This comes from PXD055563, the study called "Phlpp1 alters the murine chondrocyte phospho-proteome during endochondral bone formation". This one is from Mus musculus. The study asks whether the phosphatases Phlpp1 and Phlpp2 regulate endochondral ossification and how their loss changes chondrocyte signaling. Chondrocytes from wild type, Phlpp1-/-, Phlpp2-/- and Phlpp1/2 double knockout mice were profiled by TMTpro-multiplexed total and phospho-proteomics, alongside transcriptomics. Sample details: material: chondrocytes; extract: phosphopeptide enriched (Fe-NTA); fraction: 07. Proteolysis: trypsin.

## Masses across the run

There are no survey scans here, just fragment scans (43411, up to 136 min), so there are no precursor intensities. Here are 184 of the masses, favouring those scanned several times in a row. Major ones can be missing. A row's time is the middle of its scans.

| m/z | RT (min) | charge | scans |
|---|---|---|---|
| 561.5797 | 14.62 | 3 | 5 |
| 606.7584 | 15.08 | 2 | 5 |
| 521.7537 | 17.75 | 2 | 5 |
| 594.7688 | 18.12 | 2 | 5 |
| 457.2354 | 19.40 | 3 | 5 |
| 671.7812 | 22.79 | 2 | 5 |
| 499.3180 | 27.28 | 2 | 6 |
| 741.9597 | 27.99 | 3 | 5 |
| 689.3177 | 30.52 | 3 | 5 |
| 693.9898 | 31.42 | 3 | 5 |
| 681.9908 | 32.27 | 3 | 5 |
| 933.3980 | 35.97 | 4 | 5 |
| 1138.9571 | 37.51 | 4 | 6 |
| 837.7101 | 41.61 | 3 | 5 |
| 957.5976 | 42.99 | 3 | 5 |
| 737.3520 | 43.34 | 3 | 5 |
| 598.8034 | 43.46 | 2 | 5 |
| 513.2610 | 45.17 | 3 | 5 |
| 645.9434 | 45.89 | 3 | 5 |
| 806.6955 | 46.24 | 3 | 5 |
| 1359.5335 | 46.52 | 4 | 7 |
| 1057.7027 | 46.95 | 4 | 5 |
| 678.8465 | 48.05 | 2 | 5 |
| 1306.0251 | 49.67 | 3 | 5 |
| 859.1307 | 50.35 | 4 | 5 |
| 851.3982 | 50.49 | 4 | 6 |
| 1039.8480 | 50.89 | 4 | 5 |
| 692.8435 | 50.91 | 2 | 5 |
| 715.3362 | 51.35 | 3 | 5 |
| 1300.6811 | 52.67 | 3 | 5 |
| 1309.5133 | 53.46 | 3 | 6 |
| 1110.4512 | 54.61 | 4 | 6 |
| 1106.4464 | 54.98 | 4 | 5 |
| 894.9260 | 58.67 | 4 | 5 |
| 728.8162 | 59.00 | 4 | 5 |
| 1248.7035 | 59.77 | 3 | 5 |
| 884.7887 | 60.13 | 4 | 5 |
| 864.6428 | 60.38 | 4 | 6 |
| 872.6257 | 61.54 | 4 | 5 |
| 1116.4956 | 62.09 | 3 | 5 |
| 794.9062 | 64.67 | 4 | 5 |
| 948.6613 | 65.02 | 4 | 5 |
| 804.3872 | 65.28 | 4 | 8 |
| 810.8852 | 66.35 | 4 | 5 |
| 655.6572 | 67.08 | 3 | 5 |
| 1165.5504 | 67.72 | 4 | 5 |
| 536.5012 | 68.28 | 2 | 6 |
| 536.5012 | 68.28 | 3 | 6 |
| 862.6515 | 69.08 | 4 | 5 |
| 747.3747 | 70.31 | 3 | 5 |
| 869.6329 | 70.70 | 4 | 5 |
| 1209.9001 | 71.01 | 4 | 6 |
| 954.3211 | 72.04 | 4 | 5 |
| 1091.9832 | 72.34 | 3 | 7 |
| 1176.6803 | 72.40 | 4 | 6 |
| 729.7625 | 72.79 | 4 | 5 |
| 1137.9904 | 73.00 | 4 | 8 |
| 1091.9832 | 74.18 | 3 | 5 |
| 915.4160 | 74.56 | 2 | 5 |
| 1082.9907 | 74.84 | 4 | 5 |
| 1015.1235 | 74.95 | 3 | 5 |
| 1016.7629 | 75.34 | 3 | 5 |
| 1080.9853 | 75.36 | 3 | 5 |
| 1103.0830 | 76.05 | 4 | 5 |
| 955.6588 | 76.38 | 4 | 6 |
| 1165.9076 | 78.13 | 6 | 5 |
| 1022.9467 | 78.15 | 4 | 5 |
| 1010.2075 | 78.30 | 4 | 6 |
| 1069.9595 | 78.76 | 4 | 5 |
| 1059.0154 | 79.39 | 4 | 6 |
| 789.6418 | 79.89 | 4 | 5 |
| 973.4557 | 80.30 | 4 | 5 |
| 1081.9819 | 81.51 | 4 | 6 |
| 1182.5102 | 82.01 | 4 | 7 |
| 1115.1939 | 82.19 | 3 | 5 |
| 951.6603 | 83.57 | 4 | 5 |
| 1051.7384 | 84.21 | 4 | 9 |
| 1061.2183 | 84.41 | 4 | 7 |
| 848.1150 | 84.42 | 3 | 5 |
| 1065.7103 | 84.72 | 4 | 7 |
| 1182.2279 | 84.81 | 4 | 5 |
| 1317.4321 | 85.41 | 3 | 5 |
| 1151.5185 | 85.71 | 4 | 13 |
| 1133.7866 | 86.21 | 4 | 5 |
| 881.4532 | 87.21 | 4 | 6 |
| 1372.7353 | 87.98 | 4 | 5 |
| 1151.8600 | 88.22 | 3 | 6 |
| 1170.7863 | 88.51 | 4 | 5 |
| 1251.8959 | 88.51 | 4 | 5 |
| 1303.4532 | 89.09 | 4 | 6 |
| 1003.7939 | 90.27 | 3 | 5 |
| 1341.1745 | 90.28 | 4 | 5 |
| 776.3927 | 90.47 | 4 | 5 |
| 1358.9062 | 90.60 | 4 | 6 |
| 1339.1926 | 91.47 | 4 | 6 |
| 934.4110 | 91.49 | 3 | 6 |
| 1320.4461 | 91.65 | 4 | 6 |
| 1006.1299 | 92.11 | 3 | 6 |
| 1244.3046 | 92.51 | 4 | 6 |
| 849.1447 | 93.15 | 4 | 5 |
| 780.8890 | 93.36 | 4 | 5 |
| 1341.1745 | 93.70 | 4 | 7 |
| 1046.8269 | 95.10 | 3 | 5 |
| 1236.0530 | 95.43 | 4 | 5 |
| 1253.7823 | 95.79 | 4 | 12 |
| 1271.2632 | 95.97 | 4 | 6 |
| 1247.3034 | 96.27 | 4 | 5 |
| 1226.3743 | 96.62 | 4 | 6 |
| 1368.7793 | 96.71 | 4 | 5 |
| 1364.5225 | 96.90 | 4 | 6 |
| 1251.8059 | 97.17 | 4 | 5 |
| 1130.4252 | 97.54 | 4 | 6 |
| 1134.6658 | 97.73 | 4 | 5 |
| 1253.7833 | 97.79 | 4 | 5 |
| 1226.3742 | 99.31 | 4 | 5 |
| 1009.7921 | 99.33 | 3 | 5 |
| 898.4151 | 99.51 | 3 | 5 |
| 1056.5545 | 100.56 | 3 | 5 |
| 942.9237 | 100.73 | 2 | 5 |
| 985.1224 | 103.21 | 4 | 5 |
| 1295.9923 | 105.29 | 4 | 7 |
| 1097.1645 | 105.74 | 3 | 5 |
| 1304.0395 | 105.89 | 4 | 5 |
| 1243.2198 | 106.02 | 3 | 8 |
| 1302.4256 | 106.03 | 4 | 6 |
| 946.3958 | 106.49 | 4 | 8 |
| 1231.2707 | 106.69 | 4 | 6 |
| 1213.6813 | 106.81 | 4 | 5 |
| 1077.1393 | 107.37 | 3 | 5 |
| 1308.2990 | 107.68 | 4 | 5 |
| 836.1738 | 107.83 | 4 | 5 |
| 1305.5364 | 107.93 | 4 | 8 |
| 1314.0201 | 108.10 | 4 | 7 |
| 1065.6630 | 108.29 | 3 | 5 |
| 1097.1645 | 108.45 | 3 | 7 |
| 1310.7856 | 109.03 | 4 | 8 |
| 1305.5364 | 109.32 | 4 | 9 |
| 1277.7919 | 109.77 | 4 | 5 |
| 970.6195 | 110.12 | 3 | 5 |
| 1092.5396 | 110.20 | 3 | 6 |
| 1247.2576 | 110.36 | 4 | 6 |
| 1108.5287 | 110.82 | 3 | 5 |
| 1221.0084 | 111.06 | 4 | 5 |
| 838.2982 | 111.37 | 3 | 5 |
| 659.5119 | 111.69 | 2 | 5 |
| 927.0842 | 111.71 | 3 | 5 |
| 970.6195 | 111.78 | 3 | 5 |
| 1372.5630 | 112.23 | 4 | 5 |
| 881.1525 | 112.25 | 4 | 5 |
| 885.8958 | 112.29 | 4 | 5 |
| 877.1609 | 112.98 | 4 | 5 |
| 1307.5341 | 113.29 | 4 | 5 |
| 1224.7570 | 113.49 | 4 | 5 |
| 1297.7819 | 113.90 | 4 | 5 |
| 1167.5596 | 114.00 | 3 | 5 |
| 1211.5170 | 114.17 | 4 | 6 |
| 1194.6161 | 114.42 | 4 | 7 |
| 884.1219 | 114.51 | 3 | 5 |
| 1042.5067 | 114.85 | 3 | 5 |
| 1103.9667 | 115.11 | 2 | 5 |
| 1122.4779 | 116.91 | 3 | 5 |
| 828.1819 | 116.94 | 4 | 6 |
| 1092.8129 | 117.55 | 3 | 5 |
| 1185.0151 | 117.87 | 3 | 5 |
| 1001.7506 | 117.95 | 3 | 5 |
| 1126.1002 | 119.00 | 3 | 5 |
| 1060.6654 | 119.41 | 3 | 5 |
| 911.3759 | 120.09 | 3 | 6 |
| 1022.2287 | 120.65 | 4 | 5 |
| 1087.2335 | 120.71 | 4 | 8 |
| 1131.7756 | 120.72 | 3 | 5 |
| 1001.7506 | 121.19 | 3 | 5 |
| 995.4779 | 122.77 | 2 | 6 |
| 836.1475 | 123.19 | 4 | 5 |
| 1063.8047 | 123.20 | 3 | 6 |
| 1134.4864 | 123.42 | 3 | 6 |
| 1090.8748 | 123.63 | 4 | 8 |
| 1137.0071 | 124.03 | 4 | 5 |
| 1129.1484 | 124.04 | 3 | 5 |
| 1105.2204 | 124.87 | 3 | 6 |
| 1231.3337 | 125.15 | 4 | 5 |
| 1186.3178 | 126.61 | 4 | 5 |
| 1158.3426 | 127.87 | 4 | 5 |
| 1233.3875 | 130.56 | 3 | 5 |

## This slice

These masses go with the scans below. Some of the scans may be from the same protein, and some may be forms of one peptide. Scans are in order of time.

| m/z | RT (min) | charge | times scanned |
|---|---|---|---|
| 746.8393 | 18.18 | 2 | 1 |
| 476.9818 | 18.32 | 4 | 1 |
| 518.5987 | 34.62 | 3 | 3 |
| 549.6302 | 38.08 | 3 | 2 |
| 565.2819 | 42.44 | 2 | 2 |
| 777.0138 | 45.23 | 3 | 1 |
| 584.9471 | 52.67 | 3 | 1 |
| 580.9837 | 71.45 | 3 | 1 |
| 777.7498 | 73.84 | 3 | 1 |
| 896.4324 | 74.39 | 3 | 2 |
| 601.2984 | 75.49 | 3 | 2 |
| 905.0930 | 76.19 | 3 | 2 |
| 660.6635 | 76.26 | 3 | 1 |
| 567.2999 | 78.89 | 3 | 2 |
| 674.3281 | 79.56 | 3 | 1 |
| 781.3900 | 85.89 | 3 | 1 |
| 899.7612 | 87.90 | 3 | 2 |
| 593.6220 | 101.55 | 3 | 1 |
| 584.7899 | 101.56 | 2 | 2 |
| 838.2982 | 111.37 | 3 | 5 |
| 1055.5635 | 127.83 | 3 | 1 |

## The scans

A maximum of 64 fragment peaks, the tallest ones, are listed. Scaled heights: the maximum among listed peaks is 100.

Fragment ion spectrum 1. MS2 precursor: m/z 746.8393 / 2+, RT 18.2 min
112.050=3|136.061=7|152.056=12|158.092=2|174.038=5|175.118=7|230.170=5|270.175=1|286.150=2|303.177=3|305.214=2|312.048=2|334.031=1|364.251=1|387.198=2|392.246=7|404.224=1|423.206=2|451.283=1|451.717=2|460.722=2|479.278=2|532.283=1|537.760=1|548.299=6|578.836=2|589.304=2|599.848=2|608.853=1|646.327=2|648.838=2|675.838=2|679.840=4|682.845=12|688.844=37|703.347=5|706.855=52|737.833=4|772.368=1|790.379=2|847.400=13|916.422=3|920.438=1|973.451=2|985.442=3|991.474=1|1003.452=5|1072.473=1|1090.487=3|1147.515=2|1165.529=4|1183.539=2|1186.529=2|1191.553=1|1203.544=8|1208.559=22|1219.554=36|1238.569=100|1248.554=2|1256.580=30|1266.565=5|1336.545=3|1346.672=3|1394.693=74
Peaks accounted for: 175.118 (y(1) +R); 303.177 (y(3) +GA); 404.224 (y(4) +T); 532.283 (y(6) +GA); 589.304 (y(7) +G); 646.327 (y(8) +G); 703.347 (y(9) +G); 790.379 (y(10) +S); 847.400 (y(11) +G); 392.246 (b(1) +[TMTpro]-S); 479.278 (b(2) +S); 158.092 (y(1)-17); 286.150 (y(3)-17); 387.198 (y(4)-17); 772.368 (y(10)-18); 916.422 (y(12)-98); 1003.452 (y(13)-98); 548.299 (b(3)-98); 920.438 (b(9)-98); 991.474 (b(10)-98); 364.251 (a(1)); 451.283 (a(2)); 737.833 (precursor-18^2+); 305.214 (whole tag)
Suggested sequence: [TMTpro]-SSS[Phospho]GSGGGGATGAR
ID confidence: 0.90
Source protein: CUE domain-containing protein 1 (Cuedc1, Q8R3V6)

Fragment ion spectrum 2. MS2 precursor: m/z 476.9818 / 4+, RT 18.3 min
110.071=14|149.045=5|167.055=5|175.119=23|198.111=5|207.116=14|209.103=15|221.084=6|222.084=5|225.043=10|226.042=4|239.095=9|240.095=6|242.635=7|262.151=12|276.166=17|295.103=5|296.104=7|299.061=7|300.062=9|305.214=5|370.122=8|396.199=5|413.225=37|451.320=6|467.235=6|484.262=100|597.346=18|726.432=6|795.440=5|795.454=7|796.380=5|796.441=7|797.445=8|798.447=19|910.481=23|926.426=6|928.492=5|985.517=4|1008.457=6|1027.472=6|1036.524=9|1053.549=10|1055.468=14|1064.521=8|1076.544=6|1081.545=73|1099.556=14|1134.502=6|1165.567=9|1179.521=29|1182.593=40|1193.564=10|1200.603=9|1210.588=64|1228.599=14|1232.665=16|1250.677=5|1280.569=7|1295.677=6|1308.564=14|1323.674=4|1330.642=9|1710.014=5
Peaks accounted for: 175.119 (y(1) +R); 276.166 (y(2) +T); 413.225 (y(3) +H); 207.116 (y(3)^2+); 484.262 (y(4) +A); 242.635 (y(4)^2+); 597.346 (y(5) +I); 726.432 (b(3) +[TMTpro]-RHQ); 1008.457 (b(5) +S[Phospho]D); 1179.521 (b(7) +GN); 1308.564 (b(8) +E); 396.199 (y(3)-17); 198.111 (y(3)-18^2+); 467.235 (y(4)-17); 795.454 (b(4)-98); 910.481 (b(5)-98); 1081.545 (b(7)-98); 1210.588 (b(8)-98); 1323.674 (b(9)-98); 1280.569 (a(8)); 209.103 (int(AH)); 110.071 (H immonium); 305.214 (whole tag)
Suggested sequence: [TMTpro]-RHQS[Phospho]DGNEIAHTR
ID confidence: 0.99
Source protein: Signal-induced proliferation-associated 1-like protein 1 (Sipa1l1, Q8C0T5)

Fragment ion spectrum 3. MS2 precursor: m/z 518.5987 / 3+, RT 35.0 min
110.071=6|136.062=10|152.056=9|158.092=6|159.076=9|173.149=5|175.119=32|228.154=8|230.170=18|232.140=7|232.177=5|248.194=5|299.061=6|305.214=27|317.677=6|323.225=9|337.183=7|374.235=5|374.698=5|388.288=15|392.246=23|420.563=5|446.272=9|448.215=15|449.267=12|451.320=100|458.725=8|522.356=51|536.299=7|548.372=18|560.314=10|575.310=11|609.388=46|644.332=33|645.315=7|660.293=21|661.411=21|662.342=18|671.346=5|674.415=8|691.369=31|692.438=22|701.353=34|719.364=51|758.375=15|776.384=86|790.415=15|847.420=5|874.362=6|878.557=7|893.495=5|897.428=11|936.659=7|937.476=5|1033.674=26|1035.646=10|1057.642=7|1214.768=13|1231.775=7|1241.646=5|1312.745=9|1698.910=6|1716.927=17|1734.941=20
Peaks accounted for: 451.320 (y(1) +K[TMTpro]); 522.356 (y(2) +A); 609.388 (y(3) +S); 392.246 (b(1) +[TMTpro]-S); 449.267 (b(2) +G); 536.299 (b(3) +S); 874.362 (b(7)); 575.310 (b(4)-18); 662.342 (b(5)-98); 719.364 (b(6)-98); 776.384 (b(7)-98); 847.420 (b(8)-98); 305.214 (whole tag)
Suggested sequence: [TMTpro]-SGSGS[Phospho]GGASAK[TMTpro]
ID confidence: 0.95
Source protein: Serine/threonine-protein kinase WNK1 (Wnk1, P83741)

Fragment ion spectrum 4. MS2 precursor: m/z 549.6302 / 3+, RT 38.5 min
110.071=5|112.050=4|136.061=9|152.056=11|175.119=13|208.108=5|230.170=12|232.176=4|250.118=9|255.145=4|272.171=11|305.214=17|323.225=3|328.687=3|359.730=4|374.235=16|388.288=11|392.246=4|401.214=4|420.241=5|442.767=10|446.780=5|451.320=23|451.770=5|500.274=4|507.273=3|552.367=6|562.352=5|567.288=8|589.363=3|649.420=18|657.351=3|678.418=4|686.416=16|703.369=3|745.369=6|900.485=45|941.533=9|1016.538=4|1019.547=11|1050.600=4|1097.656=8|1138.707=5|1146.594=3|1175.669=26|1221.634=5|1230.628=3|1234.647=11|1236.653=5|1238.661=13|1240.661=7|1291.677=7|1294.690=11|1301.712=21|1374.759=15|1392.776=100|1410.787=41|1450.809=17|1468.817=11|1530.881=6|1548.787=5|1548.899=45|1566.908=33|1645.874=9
Peaks accounted for: 451.320 (y(1) +K[TMTpro]); 552.367 (y(2) +T); 649.420 (y(3) +P); 392.246 (b(1) +[TMTpro]-S); 507.273 (b(2) +D); 703.369 (b(4)-17); 900.485 (b(6)-98); 305.214 (whole tag)
Suggested sequence: [TMTpro]-SDRGPT[Phospho]PTK[TMTpro]
ID confidence: 0.90
Source protein: Signal-induced proliferation-associated 1-like protein 1 (Sipa1l1, Q8C0T5)

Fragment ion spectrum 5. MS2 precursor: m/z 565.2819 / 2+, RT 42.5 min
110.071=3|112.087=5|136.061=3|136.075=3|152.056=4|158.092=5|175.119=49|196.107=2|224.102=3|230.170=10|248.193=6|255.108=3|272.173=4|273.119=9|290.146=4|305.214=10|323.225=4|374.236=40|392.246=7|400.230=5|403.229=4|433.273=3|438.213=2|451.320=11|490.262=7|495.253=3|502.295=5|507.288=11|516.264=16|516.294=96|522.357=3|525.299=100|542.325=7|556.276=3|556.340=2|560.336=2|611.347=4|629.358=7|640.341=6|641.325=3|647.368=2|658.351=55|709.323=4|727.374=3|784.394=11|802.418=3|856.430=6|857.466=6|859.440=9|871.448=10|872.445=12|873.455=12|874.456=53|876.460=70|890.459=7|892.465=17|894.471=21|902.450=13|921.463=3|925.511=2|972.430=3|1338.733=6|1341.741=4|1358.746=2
Peaks accounted for: 175.119 (y(1) +R); 290.146 (y(2) +D); 403.229 (y(3) +I); 490.262 (y(4) +S); 658.351 (y(6) +PA); 158.092 (y(1)-17); 273.119 (y(2)-17); 640.341 (y(6)-18); 641.325 (y(6)-17); 542.325 (b(3)-98); 629.358 (b(4)-98); 709.323 (b(4)-18); 857.466 (b(6)-98); 516.294 (precursor-98^2+); 556.276 (precursor-18^2+); 112.087 (R-17 immonium); 305.214 (whole tag)
Suggested sequence: [TMTpro]-S[Phospho]PASIDR
ID confidence: 0.95
Source protein: Signal-induced proliferation-associated 1-like protein 1 (Sipa1l1, Q8C0T5)

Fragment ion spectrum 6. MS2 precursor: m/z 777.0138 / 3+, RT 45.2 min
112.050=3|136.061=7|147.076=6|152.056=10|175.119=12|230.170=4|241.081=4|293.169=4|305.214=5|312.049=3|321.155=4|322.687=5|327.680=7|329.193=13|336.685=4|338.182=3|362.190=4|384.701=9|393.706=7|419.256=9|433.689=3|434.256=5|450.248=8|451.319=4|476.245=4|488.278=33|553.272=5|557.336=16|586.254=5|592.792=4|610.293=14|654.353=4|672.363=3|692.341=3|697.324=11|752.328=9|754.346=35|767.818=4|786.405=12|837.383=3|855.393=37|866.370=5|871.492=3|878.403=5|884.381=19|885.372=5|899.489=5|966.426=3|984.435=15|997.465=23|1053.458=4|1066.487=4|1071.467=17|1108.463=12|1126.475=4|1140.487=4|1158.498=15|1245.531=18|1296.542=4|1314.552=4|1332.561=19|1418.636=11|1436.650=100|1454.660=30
Peaks accounted for: 175.119 (y(1) +R); 338.182 (y(2) +Y); 553.272 (y(5) +GGT); 610.293 (y(6) +G); 697.324 (y(7) +S); 754.346 (y(8) +G); 855.393 (y(9) +T); 984.435 (y(10) +E); 1071.467 (y(11) +S); 1158.498 (y(12) +S); 1245.531 (y(13) +S); 1332.561 (y(14) +S); 419.256 (b(1) +[TMTpro]-N); 586.254 (b(2) +S[Phospho]); 884.381 (b(5) +PSN); 997.465 (b(6) +L); 321.155 (y(2)-17); 837.383 (y(9)-18); 966.426 (y(10)-18); 1053.458 (y(11)-18); 1140.487 (y(12)-18); 1314.552 (y(14)-18); 488.278 (b(2)-98); 672.363 (b(4)-98); 752.328 (b(4)-18); 786.405 (b(5)-98); 866.370 (b(5)-18); 899.489 (b(6)-98); 1066.487 (b(7)-18); 305.214 (whole tag)
Suggested sequence: [TMTpro]-NS[Phospho]PSNLSSSSETGSGGGTYR
ID confidence: 0.99
Source protein: Signal-induced proliferation-associated 1-like protein 1 (Sipa1l1, Q8C0T5)

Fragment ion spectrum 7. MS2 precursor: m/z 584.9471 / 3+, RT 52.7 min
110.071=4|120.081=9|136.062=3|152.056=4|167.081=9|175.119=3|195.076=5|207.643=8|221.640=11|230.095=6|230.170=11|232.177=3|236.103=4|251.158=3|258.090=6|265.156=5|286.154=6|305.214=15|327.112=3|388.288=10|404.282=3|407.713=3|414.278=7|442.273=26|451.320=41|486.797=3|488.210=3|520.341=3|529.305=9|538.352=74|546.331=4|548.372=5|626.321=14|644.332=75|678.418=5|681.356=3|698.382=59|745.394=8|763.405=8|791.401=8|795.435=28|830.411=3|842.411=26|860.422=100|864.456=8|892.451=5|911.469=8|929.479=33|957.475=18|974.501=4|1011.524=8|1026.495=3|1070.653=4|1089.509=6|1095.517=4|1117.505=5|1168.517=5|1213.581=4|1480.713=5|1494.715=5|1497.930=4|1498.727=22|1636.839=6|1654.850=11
Peaks accounted for: 451.320 (y(1) +K[TMTpro]); 538.352 (y(2) +S); 698.382 (y(3) +C[Carbamidomethyl]); 795.435 (y(4) +P); 442.273 (b(1) +[TMTpro]-H); 221.640 (b(1)^2+); 529.305 (b(2) +S); 265.156 (b(2)^2+); 644.332 (b(3) +D); 791.401 (b(4) +F); 520.341 (y(2)-18); 681.356 (y(3)-17); 864.456 (y(5)-98); 1011.524 (y(6)-98); 1213.581 (y(8)-98); 626.321 (b(3)-18); 860.422 (b(5)-98); 957.475 (b(6)-98); 1117.505 (b(7)-98); 414.278 (a(1)); 763.405 (a(4)); 230.095 (int(PC[Carbamidomethyl]-28)); 258.090 (int(PC[Carbamidomethyl])); 110.071 (H immonium); 120.081 (F immonium); 305.214 (whole tag)
Suggested sequence: [TMTpro]-HSDFS[Phospho]PC[Carbamidomethyl]SK[TMTpro]
ID confidence: 0.99
Source protein: Multiple myeloma tumor-associated protein 2 homolog (Mmtag2, Q99LX5)

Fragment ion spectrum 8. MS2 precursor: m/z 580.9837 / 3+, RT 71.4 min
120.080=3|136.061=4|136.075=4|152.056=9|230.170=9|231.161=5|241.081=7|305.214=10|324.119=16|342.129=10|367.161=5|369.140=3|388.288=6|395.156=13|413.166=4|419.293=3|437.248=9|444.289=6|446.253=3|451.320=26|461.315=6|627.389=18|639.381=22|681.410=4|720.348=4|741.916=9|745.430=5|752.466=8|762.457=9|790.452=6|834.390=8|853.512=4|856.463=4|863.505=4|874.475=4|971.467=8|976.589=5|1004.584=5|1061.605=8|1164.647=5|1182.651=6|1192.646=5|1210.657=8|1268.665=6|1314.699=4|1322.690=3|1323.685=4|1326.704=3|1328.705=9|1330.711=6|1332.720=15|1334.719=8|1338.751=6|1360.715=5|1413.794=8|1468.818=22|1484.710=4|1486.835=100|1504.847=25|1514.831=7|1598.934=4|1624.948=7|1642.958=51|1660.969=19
Peaks accounted for: 451.320 (y(1) +K[TMTpro]); 639.381 (y(3) +GM); 752.466 (y(4) +L); 853.512 (y(5) +T); 461.315 (b(1) +[TMTpro]-R); 231.161 (b(1)^2+); 1182.651 (y(8)-98); 627.389 (b(3)-98); 790.452 (b(4)-98); 971.467 (b(5)-18); 446.253 (b(5)-98^2+); 1004.584 (b(6)-98); 1061.605 (b(7)-98); 1192.646 (b(8)-98); 136.075 (Y immonium); 305.214 (whole tag)
Suggested sequence: [TMTpro]-RPS[Phospho]YTLGMK[TMTpro]
ID confidence: 0.99
Source protein: Signal-induced proliferation-associated 1-like protein 1 (Sipa1l1, Q8C0T5)

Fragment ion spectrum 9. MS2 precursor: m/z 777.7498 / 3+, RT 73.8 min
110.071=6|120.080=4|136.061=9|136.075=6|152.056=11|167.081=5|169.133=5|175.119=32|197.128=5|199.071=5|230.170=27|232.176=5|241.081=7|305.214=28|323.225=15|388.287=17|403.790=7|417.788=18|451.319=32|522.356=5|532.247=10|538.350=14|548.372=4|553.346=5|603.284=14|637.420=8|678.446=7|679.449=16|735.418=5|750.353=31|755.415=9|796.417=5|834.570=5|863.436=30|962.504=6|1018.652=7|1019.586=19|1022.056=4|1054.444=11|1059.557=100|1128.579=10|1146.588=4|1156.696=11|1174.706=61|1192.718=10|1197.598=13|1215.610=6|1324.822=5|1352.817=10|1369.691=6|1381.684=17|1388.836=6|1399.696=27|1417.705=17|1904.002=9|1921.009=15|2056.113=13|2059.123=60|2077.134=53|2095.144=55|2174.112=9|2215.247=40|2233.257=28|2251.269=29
Peaks accounted for: 175.119 (y(1) +R); 532.247 (y(5)); 603.284 (y(6) +A); 750.353 (y(7) +F); 863.436 (y(8) +I); 962.504 (y(9) +V); 1059.557 (y(10) +P); 834.570 (b(2) +[TMTpro]-PK[TMTpro]); 417.788 (b(2)^2+); 1018.652 (b(4) +PS); 553.346 (b(5)^2+ +S); 1128.579 (y(11)-98); 1215.610 (y(12)-98); 1399.696 (y(14)-98); 1174.706 (b(6)-98); 120.080 (F immonium); 305.214 (whole tag)
Suggested sequence: [TMTpro]-PK[TMTpro]PSSS[Phospho]PVIFAGGQDR
ID confidence: 0.90
Next best: [TMTpro]-PK[TMTpro]PSS[Phospho]SPVIFAGGQDR (confidence 0.10)
The peaks do not settle the modification site.
Source protein: Poly(rC)-binding protein 2 (Pcbp2, Q61990)

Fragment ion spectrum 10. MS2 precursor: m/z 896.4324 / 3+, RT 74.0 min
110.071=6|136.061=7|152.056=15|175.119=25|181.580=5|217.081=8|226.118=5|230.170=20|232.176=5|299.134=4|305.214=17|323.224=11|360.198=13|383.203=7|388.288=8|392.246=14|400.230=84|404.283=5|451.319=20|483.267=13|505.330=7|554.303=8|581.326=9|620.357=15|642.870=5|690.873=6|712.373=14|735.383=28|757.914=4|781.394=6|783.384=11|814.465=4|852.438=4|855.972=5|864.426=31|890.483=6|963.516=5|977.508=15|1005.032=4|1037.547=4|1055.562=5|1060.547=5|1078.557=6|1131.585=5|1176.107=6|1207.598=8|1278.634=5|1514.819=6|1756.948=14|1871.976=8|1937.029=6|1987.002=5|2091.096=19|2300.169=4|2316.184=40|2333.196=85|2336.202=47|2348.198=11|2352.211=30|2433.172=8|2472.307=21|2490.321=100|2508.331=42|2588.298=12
Peaks accounted for: 175.119 (y(1) +R); 400.230 (y(3) +PQ); 392.246 (b(1) +[TMTpro]-S); 505.330 (b(2) +I); 620.357 (b(3) +D); 735.383 (b(4) +D); 864.426 (b(5) +E); 977.508 (b(6) +I); 1078.557 (b(7) +T); 1207.598 (b(8) +E); 1278.634 (b(9) +A); 855.972 (b(10)^2+ +K[TMTpro]); 383.203 (y(3)-17); 483.267 (y(4)-98); 554.303 (y(5)-98); 712.373 (y(7)-98); 1060.547 (b(7)-18); 890.483 (b(11)-98^2+); 1005.032 (b(14)-98^2+); 305.214 (whole tag)
Suggested sequence: [TMTpro]-SIDDEITEAK[TMTpro]S[Phospho]GTAT[Phospho]PQR
ID confidence: 0.99
Source protein: 5'-AMP-activated protein kinase catalytic subunit alpha-1 (Prkaa1, Q5EG47)

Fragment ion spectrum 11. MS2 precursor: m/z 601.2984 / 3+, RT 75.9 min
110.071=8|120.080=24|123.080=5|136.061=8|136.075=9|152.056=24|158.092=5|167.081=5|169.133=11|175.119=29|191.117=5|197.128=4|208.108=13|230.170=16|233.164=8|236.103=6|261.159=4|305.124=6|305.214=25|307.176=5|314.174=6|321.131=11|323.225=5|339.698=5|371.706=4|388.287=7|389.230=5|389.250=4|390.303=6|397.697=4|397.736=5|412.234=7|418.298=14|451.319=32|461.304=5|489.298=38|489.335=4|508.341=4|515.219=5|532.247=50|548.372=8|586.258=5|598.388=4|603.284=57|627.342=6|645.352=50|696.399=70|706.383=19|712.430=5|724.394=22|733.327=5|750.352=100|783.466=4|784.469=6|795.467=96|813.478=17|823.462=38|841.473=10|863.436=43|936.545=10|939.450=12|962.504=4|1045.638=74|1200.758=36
Relative to scan 9, the neutral mass is about 529.35 Da lighter. Recurring here: scan 9's y(1), y(5), y(6), y(7), y(8) and y(9). Shifted by that mass: that scan's b(4) to 489.298 (b(2) here).
Peaks accounted for: 175.119 (y(1) +R); 532.247 (y(5)); 603.284 (y(6) +A); 750.352 (y(7) +F); 863.436 (y(8) +I); 962.504 (y(9) +V); 489.298 (b(2) +[TMTpro]-PS); 939.450 (b(6)); 158.092 (y(1)-17); 515.219 (y(5)-17); 586.258 (y(6)-17); 733.327 (y(7)-17); 645.352 (b(4)-98); 841.473 (b(6)-98); 461.304 (a(2)); 120.080 (F immonium); 305.214 (whole tag)
Suggested sequence: [TMTpro]-PSSS[Phospho]PVIFAGGQDR
ID confidence: 0.75
Next best: [TMTpro]-PSS[Phospho]SPVIFAGGQDR (confidence 0.20)
The peaks do not settle the modification site.
Source protein: Poly(rC)-binding protein 2 (Pcbp2, Q61990)

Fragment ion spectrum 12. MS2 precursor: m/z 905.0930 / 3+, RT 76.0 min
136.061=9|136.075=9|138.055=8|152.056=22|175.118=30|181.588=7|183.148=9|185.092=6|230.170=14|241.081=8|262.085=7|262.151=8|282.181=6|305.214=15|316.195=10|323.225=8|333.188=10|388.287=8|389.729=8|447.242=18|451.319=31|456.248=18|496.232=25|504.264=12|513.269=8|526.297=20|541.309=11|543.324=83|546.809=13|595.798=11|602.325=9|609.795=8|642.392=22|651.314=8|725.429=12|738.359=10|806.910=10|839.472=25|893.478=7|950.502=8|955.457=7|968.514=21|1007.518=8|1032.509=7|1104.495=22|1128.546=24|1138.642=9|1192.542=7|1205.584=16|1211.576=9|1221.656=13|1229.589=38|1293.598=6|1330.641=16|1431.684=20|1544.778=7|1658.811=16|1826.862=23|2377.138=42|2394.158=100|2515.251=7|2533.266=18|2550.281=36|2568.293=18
Peaks accounted for: 175.118 (y(1) +R); 262.151 (y(2) +S); 333.188 (y(3) +A); 543.324 (y(5) +PL); 642.392 (y(6) +V); 1032.509 (y(9) +ENM[Oxidation]); 1192.542 (y(10) +C[Carbamidomethyl]); 1293.598 (y(11) +T); 496.232 (b(5)^2+); 609.795 (b(7)^2+ +NL); 526.297 (y(5)-17); 725.429 (y(7)-64); 839.472 (y(8)-64); 968.514 (y(9)-64); 1128.546 (y(10)-64); 1229.589 (y(11)-64); 1330.641 (y(12)-64); 1431.684 (y(13)-64); 1544.778 (y(14)-64); 1658.811 (y(15)-64); 316.195 (b(3)-98^2+); 389.729 (b(4)-98^2+); 893.478 (b(5)-98); 447.242 (b(5)-98^2+); 1007.518 (b(6)-98); 504.264 (b(6)-98^2+); 1221.656 (b(8)-98); 651.314 (b(8)-18^2+); 1826.862 (b(13)-98); 282.181 (int(PLA)); 305.214 (whole tag)
Suggested sequence: [TMTpro]-TRS[Phospho]FDNLTTTC[Carbamidomethyl]ENM[Oxidation]VPLASR
ID confidence: 0.55
Next best: [TMTpro]-T[Phospho]RSFDNLTTTC[Carbamidomethyl]ENM[Oxidation]VPLASR (confidence 0.40)
The peaks do not settle the modification site.
Source protein: Phosphatidylinositol-3,5-bisphosphate 3-phosphatase MTMR3 (Mtmr3, Q8K296)

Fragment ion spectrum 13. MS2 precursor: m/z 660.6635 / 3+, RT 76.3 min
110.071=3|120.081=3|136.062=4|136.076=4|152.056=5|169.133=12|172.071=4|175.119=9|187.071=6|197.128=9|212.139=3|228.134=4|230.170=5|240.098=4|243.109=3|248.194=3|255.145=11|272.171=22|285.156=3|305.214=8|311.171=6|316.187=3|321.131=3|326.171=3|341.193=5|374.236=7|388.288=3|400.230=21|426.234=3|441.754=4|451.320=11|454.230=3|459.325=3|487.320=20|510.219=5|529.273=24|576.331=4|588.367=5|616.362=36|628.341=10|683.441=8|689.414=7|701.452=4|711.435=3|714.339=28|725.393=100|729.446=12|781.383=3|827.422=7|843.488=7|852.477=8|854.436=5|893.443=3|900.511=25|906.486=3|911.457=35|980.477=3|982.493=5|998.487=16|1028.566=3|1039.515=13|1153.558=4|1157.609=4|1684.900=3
Peaks accounted for: 175.119 (y(1) +R); 272.171 (y(2) +P); 400.230 (y(4) +GA); 529.273 (y(5) +E); 628.341 (y(6) +V); 725.393 (y(7) +P); 854.436 (y(8) +E); 911.457 (y(9) +G); 982.493 (y(10) +A); 1039.515 (y(11) +G); 1153.558 (y(12) +N); 714.339 (b(3) +[TMTpro]-S[Phospho]LE); 827.422 (b(4) +L); 998.487 (b(6) +NG); 255.145 (y(2)-17); 893.443 (y(9)-18); 487.320 (b(2)-98); 616.362 (b(3)-98); 729.446 (b(4)-98); 843.488 (b(5)-98); 900.511 (b(6)-98); 980.477 (b(6)-18); 1028.566 (b(8)-98); 1157.609 (b(9)-98); 169.133 (int(PV-28)); 172.071 (int(NG)); 187.071 (int(GE)); 197.128 (int(PV)); 228.134 (int(LN)); 243.109 (int(NGA)); 285.156 (int(LNG)); 326.171 (int(EPV)); 454.230 (int(PVEGA)); 305.214 (whole tag)
Suggested sequence: [TMTpro]-S[Phospho]LELNGAGEPVEGAPR
ID confidence: 0.99
Source protein: Striatin-4 (Strn4, P58404)

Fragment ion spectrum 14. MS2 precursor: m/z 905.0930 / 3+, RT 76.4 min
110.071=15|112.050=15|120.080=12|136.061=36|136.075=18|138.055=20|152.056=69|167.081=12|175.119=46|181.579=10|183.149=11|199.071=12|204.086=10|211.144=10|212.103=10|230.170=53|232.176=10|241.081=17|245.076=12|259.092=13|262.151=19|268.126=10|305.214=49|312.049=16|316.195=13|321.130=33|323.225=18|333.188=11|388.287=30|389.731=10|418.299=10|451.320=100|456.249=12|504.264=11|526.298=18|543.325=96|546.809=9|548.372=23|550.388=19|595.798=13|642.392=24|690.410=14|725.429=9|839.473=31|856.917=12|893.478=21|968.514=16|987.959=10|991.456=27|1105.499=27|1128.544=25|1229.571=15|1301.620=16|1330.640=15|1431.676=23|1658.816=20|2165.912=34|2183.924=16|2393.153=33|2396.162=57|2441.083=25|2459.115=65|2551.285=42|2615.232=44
Peaks accounted for: 175.119 (y(1) +R); 262.151 (y(2) +S); 333.188 (y(3) +A); 543.325 (y(5) +PL); 642.392 (y(6) +V); 991.456 (b(5)); 1105.499 (b(6) +N); 526.298 (y(5)-17); 725.429 (y(7)-64); 839.473 (y(8)-64); 968.514 (y(9)-64); 1128.544 (y(10)-64); 1330.640 (y(12)-64); 1658.816 (y(15)-64); 316.195 (b(3)-98^2+); 389.731 (b(4)-98^2+); 893.478 (b(5)-98); 504.264 (b(6)-98^2+); 1301.620 (b(8)-18); 856.917 (b(12)-98^2+); 120.080 (F immonium); 305.214 (whole tag)
Suggested sequence: [TMTpro]-TRS[Phospho]FDNLTTTC[Carbamidomethyl]ENM[Oxidation]VPLASR
ID confidence: 0.85
Next best: [TMTpro]-T[Phospho]RSFDNLTTTC[Carbamidomethyl]ENM[Oxidation]VPLASR (confidence 0.15)
The peaks do not settle the modification site.
Source protein: Phosphatidylinositol-3,5-bisphosphate 3-phosphatase MTMR3 (Mtmr3, Q8K296)

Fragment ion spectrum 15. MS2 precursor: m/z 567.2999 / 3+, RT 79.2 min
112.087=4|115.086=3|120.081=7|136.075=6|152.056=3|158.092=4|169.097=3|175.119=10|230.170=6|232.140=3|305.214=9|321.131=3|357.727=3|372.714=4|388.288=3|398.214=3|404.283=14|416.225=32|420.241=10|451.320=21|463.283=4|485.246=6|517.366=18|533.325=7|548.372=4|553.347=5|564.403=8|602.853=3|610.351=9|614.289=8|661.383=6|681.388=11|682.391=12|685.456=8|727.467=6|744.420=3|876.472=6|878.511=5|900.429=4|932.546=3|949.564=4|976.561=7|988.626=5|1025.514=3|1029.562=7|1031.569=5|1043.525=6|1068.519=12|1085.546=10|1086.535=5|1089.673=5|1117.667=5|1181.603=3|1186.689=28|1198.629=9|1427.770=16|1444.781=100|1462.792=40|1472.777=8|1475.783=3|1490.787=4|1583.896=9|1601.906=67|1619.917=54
Peaks accounted for: 175.119 (y(1) +R); 232.140 (y(2) +G); 416.225 (y(4) +PS); 404.283 (b(1) +[TMTpro]-V); 517.366 (b(2) +L); 685.456 (b(4) +PA); 988.626 (b(6) +FR); 1117.667 (b(7) +E); 158.092 (y(1)-17); 398.214 (y(4)-18); 485.246 (y(5)-98); 614.289 (y(6)-98); 1085.546 (y(10)-98); 1198.629 (y(11)-98); 1186.689 (b(8)-98); 1089.673 (a(7)); 112.087 (R-17 immonium); 120.081 (F immonium); 305.214 (whole tag)
Suggested sequence: [TMTpro]-VLPAFRES[Phospho]PSGR
ID confidence: 0.98
Source protein: Signal-induced proliferation-associated 1-like protein 1 (Sipa1l1, Q8C0T5)

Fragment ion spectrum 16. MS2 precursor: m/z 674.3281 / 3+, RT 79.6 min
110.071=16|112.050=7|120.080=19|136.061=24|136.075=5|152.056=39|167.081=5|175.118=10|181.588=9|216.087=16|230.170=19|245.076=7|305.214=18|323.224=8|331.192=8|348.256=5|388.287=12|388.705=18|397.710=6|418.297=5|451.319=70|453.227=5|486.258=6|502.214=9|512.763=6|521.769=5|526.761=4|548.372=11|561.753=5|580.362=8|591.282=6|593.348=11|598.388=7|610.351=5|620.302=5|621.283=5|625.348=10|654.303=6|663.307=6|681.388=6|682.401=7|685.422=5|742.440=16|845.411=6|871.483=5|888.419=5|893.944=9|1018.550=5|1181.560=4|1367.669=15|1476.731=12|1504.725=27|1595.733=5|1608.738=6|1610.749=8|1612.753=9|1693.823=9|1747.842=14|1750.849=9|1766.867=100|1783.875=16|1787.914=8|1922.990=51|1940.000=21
Peaks accounted for: 451.319 (y(1) +K[TMTpro]); 598.388 (y(2) +F); 685.422 (y(3) +S); 742.440 (y(4) +G); 871.483 (y(5) +E); 1018.550 (y(6) +F); 502.214 (b(5)^2+); 331.192 (b(3)-98^2+); 388.705 (b(4)-98^2+); 453.227 (b(5)-98^2+); 526.761 (b(6)-98^2+); 1181.560 (b(7)-98); 591.282 (b(7)-98^2+); 663.307 (b(9)-98^2+); 120.080 (F immonium); 305.214 (whole tag)
Suggested sequence: [TMTpro]-RMS[Phospho]DEFEGSFK[TMTpro]
ID confidence: 0.99
Source protein: Bcl2-associated agonist of cell death (Bad, Q61337)

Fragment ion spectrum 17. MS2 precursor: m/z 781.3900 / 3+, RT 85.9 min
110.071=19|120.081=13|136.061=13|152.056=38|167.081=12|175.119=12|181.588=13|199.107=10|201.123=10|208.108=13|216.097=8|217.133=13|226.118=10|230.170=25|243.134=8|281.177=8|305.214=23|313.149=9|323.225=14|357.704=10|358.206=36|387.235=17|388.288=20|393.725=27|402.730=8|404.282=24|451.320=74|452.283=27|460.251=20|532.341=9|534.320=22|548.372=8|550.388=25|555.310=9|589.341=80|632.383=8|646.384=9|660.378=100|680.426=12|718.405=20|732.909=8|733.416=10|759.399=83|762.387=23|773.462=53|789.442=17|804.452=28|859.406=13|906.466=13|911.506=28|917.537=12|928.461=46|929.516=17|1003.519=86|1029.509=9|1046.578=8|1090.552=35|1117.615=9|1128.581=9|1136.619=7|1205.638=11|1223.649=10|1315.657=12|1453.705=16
Peaks accounted for: 175.119 (y(1) +R); 460.251 (y(4) +PTS); 759.399 (y(7) +PTT); 906.466 (y(8) +F); 1003.519 (y(9) +P); 1090.552 (y(10) +S); 1315.657 (y(12) +PQ); 452.283 (b(1) +[TMTpro]-F); 589.341 (b(2) +H); 660.378 (b(3) +A); 773.462 (b(4) +L); 387.235 (b(4)^2+); 929.516 (b(6)-98); 632.383 (a(3)); 199.107 (int(PT)); 201.123 (int(LS)); 216.097 (int(QS)); 226.118 (int(PQ)); 313.149 (int(PQS)); 110.071 (H immonium); 120.081 (F immonium); 305.214 (whole tag)
Suggested sequence: [TMTpro]-FHALSS[Phospho]PQSPFPTTPTSR
ID confidence: 0.75
Next best: [TMTpro]-FHALS[Phospho]SPQSPFPTTPTSR (confidence 0.20)
The peaks do not settle the modification site.
Source protein: Signal-induced proliferation-associated 1-like protein 1 (Sipa1l1, Q8C0T5)

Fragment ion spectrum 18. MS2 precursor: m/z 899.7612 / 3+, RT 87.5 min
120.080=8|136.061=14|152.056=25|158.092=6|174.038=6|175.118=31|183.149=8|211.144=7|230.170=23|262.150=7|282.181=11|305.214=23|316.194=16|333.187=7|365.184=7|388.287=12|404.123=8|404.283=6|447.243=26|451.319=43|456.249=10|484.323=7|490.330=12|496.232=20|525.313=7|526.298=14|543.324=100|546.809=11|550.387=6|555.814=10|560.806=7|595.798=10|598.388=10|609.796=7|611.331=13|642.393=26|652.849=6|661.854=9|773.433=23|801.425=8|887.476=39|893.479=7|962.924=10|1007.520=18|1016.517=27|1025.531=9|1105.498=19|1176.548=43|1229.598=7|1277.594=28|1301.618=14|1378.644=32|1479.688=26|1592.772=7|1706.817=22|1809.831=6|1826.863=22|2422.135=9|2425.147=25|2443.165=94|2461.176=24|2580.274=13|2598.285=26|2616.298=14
Compared with scan 14, the neutral mass is about 16.00 Da lighter. Recurring here: that scan's b(6), y(1), y(2), y(3), y(5) and y(6).
Peaks accounted for: 175.118 (y(1) +R); 262.150 (y(2) +S); 333.187 (y(3) +A); 543.324 (y(5) +PL); 642.393 (y(6) +V); 773.433 (y(7) +M); 887.476 (y(8) +N); 1016.517 (y(9) +E); 1176.548 (y(10) +C[Carbamidomethyl]); 1277.594 (y(11) +T); 1378.644 (y(12) +T); 1479.688 (y(13) +T); 1592.772 (y(14) +L); 1706.817 (y(15) +N); 365.184 (b(3)^2+ +[TMTpro]-TRS[Phospho]); 496.232 (b(5)^2+ +FD); 1105.498 (b(6) +N); 609.796 (b(7)^2+ +L); 962.924 (b(13)^2+); 158.092 (y(1)-17); 525.313 (y(5)-18); 526.298 (y(5)-17); 316.194 (b(3)-98^2+); 893.479 (b(5)-98); 447.243 (b(5)-98^2+); 1007.520 (b(6)-98); 560.806 (b(7)-98^2+); 1301.618 (b(8)-18); 611.331 (b(8)-98^2+); 661.854 (b(9)-98^2+); 1826.863 (b(13)-98); 183.149 (int(PL-28)); 211.144 (int(PL)); 282.181 (int(PLA)); 404.123 (int(C[Carbamidomethyl]EN)); 120.080 (F immonium); 305.214 (whole tag)
Suggested sequence: [TMTpro]-TRS[Phospho]FDNLTTTC[Carbamidomethyl]ENMVPLASR
ID confidence: 0.55
Next best: [TMTpro]-T[Phospho]RSFDNLTTTC[Carbamidomethyl]ENMVPLASR (confidence 0.45)
The peaks do not settle the modification site.
Source protein: Phosphatidylinositol-3,5-bisphosphate 3-phosphatase MTMR3 (Mtmr3, Q8K296)

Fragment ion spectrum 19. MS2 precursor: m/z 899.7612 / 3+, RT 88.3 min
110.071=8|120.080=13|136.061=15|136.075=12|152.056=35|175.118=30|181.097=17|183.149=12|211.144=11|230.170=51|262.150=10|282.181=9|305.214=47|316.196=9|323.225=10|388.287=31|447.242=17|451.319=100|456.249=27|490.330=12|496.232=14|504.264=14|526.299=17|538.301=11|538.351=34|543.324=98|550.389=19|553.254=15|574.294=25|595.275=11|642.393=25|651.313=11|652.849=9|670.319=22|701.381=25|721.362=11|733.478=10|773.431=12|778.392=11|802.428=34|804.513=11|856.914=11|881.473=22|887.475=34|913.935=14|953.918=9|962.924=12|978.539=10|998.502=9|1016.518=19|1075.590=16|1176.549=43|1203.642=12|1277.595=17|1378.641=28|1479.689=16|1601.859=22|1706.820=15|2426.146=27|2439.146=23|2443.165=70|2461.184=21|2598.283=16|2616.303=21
Compared with scan 14, this peptide measures about 16.00 Da lighter. Recurring here: scan 14's y(1), y(2), y(5) and y(6).
Peaks accounted for: 175.118 (y(1) +R); 262.150 (y(2) +S); 543.324 (y(5) +PLA); 642.393 (y(6) +V); 773.431 (y(7) +M); 887.475 (y(8) +N); 1016.518 (y(9) +E); 1176.549 (y(10) +C[Carbamidomethyl]); 1277.595 (y(11) +T); 1378.641 (y(12) +T); 1479.689 (y(13) +T); 1706.820 (y(15) +NL); 496.232 (b(5)^2+); 553.254 (b(6)^2+ +N); 962.924 (b(13)^2+); 526.299 (y(5)-17); 998.502 (y(9)-18); 316.196 (b(3)-98^2+); 447.242 (b(5)-98^2+); 504.264 (b(6)-98^2+); 651.313 (b(8)-18^2+); 856.914 (b(12)-98^2+); 913.935 (b(13)-98^2+); 953.918 (b(13)-18^2+); 282.181 (int(PLA)); 120.080 (F immonium); 305.214 (whole tag)
Suggested sequence: [TMTpro]-T[Phospho]RSFDNLTTTC[Carbamidomethyl]ENMVPLASR
ID confidence: 0.60
Next best: [TMTpro]-TRS[Phospho]FDNLTTTC[Carbamidomethyl]ENMVPLASR (confidence 0.35)
The peaks do not settle the modification site.
Source protein: Phosphatidylinositol-3,5-bisphosphate 3-phosphatase MTMR3 (Mtmr3, Q8K296)

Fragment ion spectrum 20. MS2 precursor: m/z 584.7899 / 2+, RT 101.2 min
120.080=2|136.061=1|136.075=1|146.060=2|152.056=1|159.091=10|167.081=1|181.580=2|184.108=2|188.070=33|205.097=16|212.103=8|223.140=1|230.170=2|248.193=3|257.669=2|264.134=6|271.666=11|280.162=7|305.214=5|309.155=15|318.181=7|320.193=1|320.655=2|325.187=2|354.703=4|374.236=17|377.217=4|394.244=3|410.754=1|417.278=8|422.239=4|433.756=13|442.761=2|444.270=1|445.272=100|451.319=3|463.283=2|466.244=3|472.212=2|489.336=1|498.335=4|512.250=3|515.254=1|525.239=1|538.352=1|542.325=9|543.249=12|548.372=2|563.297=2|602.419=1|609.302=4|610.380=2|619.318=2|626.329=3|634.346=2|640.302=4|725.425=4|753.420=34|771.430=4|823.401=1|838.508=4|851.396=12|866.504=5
Peaks accounted for: 205.097 (y(1) +W); 318.181 (y(2) +L); 626.329 (y(5) +PPN); 472.212 (b(1) +[TMTpro]-S[Phospho]); 543.249 (b(2) +A); 640.302 (b(3) +P); 851.396 (b(5) +PN); 512.250 (y(4)-17); 609.302 (y(5)-17); 445.272 (b(2)-98); 525.239 (b(2)-18); 542.325 (b(3)-98); 753.420 (b(5)-98); 866.504 (b(6)-98); 515.254 (a(2)); 823.401 (a(5)); 184.108 (int(PN-28)); 212.103 (int(PN)); 309.155 (int(PPN)); 325.187 (int(PNL)); 422.239 (int(PPNL)); 159.091 (W immonium); 305.214 (whole tag)
Suggested sequence: [TMTpro]-S[Phospho]APPNLW
ID confidence: 0.99
Source protein: Bcl2-associated agonist of cell death (Bad, Q61337)

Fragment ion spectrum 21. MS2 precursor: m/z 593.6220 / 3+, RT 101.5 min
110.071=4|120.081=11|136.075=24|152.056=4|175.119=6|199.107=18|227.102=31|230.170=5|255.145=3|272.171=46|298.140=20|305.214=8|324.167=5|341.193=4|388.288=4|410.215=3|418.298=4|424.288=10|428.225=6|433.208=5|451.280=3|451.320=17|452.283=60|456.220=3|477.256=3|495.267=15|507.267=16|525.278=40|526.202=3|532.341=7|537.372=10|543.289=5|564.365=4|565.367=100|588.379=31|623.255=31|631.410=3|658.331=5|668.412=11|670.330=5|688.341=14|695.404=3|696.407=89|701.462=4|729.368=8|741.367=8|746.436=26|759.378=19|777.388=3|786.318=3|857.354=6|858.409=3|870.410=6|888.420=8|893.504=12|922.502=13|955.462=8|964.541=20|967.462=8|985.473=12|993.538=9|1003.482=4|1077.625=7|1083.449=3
Peaks accounted for: 175.119 (y(1) +R); 272.171 (y(2) +P); 526.202 (y(4) +SS[Phospho]); 623.255 (y(5) +P); 786.318 (y(6) +Y); 857.354 (y(7) +A); 1083.449 (y(9) +PE); 452.283 (b(1) +[TMTpro]-F); 565.367 (b(2) +L); 696.407 (b(3) +M); 922.502 (b(5) +PE); 993.538 (b(6) +A); 255.145 (y(2)-17); 341.193 (y(3)-98); 428.225 (y(4)-98); 525.278 (y(5)-98); 688.341 (y(6)-98); 759.378 (y(7)-98); 888.420 (y(8)-98); 985.473 (y(9)-98); 424.288 (a(1)); 537.372 (a(2)); 668.412 (a(3)); 199.107 (int(PE-28)); 227.102 (int(PE)); 298.140 (int(PEA)); 120.081 (F immonium); 136.075 (Y immonium); 305.214 (whole tag)
Suggested sequence: [TMTpro]-FLMPEAYPSS[Phospho]PR
ID confidence: 0.95
Source protein: Signal-induced proliferation-associated 1-like protein 1 (Sipa1l1, Q8C0T5)

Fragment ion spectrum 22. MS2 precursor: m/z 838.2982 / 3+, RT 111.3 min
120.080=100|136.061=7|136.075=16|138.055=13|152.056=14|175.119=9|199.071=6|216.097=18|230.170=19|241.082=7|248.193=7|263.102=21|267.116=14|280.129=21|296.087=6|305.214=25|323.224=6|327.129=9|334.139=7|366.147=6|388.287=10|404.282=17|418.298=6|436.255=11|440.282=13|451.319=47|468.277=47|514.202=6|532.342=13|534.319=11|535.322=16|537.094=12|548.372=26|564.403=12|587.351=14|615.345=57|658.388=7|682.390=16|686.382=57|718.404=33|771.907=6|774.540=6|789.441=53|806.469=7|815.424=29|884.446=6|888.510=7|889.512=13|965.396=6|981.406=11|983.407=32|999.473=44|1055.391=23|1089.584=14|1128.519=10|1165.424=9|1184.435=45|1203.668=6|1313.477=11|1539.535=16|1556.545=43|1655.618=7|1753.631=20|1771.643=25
Peaks accounted for: none made
Suggested sequence: no peptide assigned

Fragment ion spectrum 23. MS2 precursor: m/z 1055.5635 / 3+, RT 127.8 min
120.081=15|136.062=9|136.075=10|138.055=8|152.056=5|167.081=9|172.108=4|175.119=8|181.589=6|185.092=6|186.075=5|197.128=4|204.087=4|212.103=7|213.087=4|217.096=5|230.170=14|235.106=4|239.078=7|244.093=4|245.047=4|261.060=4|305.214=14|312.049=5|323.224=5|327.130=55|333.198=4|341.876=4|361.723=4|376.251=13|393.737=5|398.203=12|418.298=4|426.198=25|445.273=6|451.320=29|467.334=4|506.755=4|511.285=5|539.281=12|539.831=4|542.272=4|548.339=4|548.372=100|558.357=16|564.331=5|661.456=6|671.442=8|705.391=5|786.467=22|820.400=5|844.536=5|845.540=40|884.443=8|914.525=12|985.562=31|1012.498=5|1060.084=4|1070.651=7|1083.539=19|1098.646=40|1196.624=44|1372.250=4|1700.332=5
Peaks accounted for: 451.320 (y(1) +K[TMTpro]); 548.372 (y(2) +P); 661.456 (y(3) +L); 845.540 (y(5) +PS); 376.251 (b(1) +[TMTpro]-A); 884.443 (b(5)); 1012.498 (b(6) +Q); 1083.539 (b(7) +A); 1196.624 (b(8) +L); 445.273 (b(2)-98); 558.357 (b(3)-98); 671.442 (b(4)-98); 786.467 (b(5)-98); 914.525 (b(6)-98); 985.562 (b(7)-98); 1098.646 (b(8)-98); 167.081 (int(PS-18)); 185.092 (int(PS)); 212.103 (int(PN)); 217.096 (int(FS-18)); 235.106 (int(FS)); 244.093 (int(DQ)); 327.130 (int(PND)); 426.198 (int(PNDV)); 539.281 (int(PNDVL)); 120.081 (F immonium); 136.075 (Y immonium); 305.214 (whole tag)
Suggested sequence: [TMTpro]-AS[Phospho]LLDQALPNDVLFSSTYPSLPK[TMTpro]
ID confidence: 0.99
Source protein: Signal-induced proliferation-associated 1-like protein 1 (Sipa1l1, Q8C0T5)

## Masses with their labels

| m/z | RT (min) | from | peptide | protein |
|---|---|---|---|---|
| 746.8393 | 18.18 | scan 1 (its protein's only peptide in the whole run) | [TMTpro]-SSS[Phospho]GSGGGGATGAR | Cuedc1 (rests on one peptide) |
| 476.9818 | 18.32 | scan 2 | [TMTpro]-RHQS[Phospho]DGNEIAHTR | Sipa1l1 |
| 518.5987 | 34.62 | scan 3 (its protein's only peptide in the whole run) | [TMTpro]-SGSGS[Phospho]GGASAK[TMTpro] | Wnk1 (rests on one peptide) |
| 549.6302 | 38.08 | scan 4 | [TMTpro]-SDRGPT[Phospho]PTK[TMTpro] | Sipa1l1 |
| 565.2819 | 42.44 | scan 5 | [TMTpro]-S[Phospho]PASIDR | Sipa1l1 |
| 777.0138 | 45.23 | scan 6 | [TMTpro]-NS[Phospho]PSNLSSSSETGSGGGTYR | Sipa1l1 |
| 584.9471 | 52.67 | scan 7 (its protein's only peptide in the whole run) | [TMTpro]-HSDFS[Phospho]PC[Carbamidomethyl]SK[TMTpro] | Mmtag2 (rests on one peptide) |
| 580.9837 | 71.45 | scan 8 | [TMTpro]-RPS[Phospho]YTLGMK[TMTpro] | Sipa1l1 |
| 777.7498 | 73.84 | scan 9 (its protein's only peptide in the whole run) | [TMTpro]-PK[TMTpro]PSSS[Phospho]PVIFAGGQDR (site uncertain) | Pcbp2 (rests on one peptide) |
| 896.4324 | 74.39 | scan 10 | [TMTpro]-SIDDEITEAK[TMTpro]S[Phospho]GTAT[Phospho]PQR | Prkaa1 |
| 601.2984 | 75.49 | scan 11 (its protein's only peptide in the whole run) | [TMTpro]-PSSS[Phospho]PVIFAGGQDR (site uncertain) | Pcbp2 (rests on one peptide) |
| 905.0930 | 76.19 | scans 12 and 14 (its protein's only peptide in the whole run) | [TMTpro]-TRS[Phospho]FDNLTTTC[Carbamidomethyl]ENM[Oxidation]VPLASR (site uncertain) | Mtmr3 (rests on one peptide) |
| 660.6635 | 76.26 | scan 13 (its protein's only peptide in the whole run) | [TMTpro]-S[Phospho]LELNGAGEPVEGAPR | Strn4 (rests on one peptide) |
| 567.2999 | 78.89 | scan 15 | [TMTpro]-VLPAFRES[Phospho]PSGR | Sipa1l1 |
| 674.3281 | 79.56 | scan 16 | [TMTpro]-RMS[Phospho]DEFEGSFK[TMTpro] | Bad |
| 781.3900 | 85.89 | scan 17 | [TMTpro]-FHALSS[Phospho]PQSPFPTTPTSR (site uncertain) | Sipa1l1 |
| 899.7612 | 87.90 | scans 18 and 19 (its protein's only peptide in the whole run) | [TMTpro]-T[Phospho]RSFDNLTTTC[Carbamidomethyl]ENMVPLASR (site uncertain) | Mtmr3 (rests on one peptide) |
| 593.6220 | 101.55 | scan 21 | [TMTpro]-FLMPEAYPSS[Phospho]PR | Sipa1l1 |
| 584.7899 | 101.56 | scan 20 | [TMTpro]-S[Phospho]APPNLW | Bad |
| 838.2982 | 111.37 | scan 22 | not assigned | - |
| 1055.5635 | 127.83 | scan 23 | [TMTpro]-AS[Phospho]LLDQALPNDVLFSSTYPSLPK[TMTpro] | Sipa1l1 |

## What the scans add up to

- Scans 2, 4, 5, 6, 8, 15, 17, 21 and 23: 9 peptides of Signal-induced proliferation-associated 1-like protein 1 (Sipa1l1, Q8C0T5). These scans cover residues 153-164, 234-242, 1148-1167, 1181-1187, 1227-1238, 1484-1496, 1539-1556, 1581-1603 and 1609-1617 of its 1782 residues.
- Scans 9 and 11: 2 peptides of Poly(rC)-binding protein 2 (Pcbp2, Q61990). These scans cover residues 180-195 of its 362 residues.
- Scans 16 and 20: 2 peptides of Bcl2-associated agonist of cell death (Bad, Q61337). These scans cover residues 136-142 and 153-163 of its 204 residues.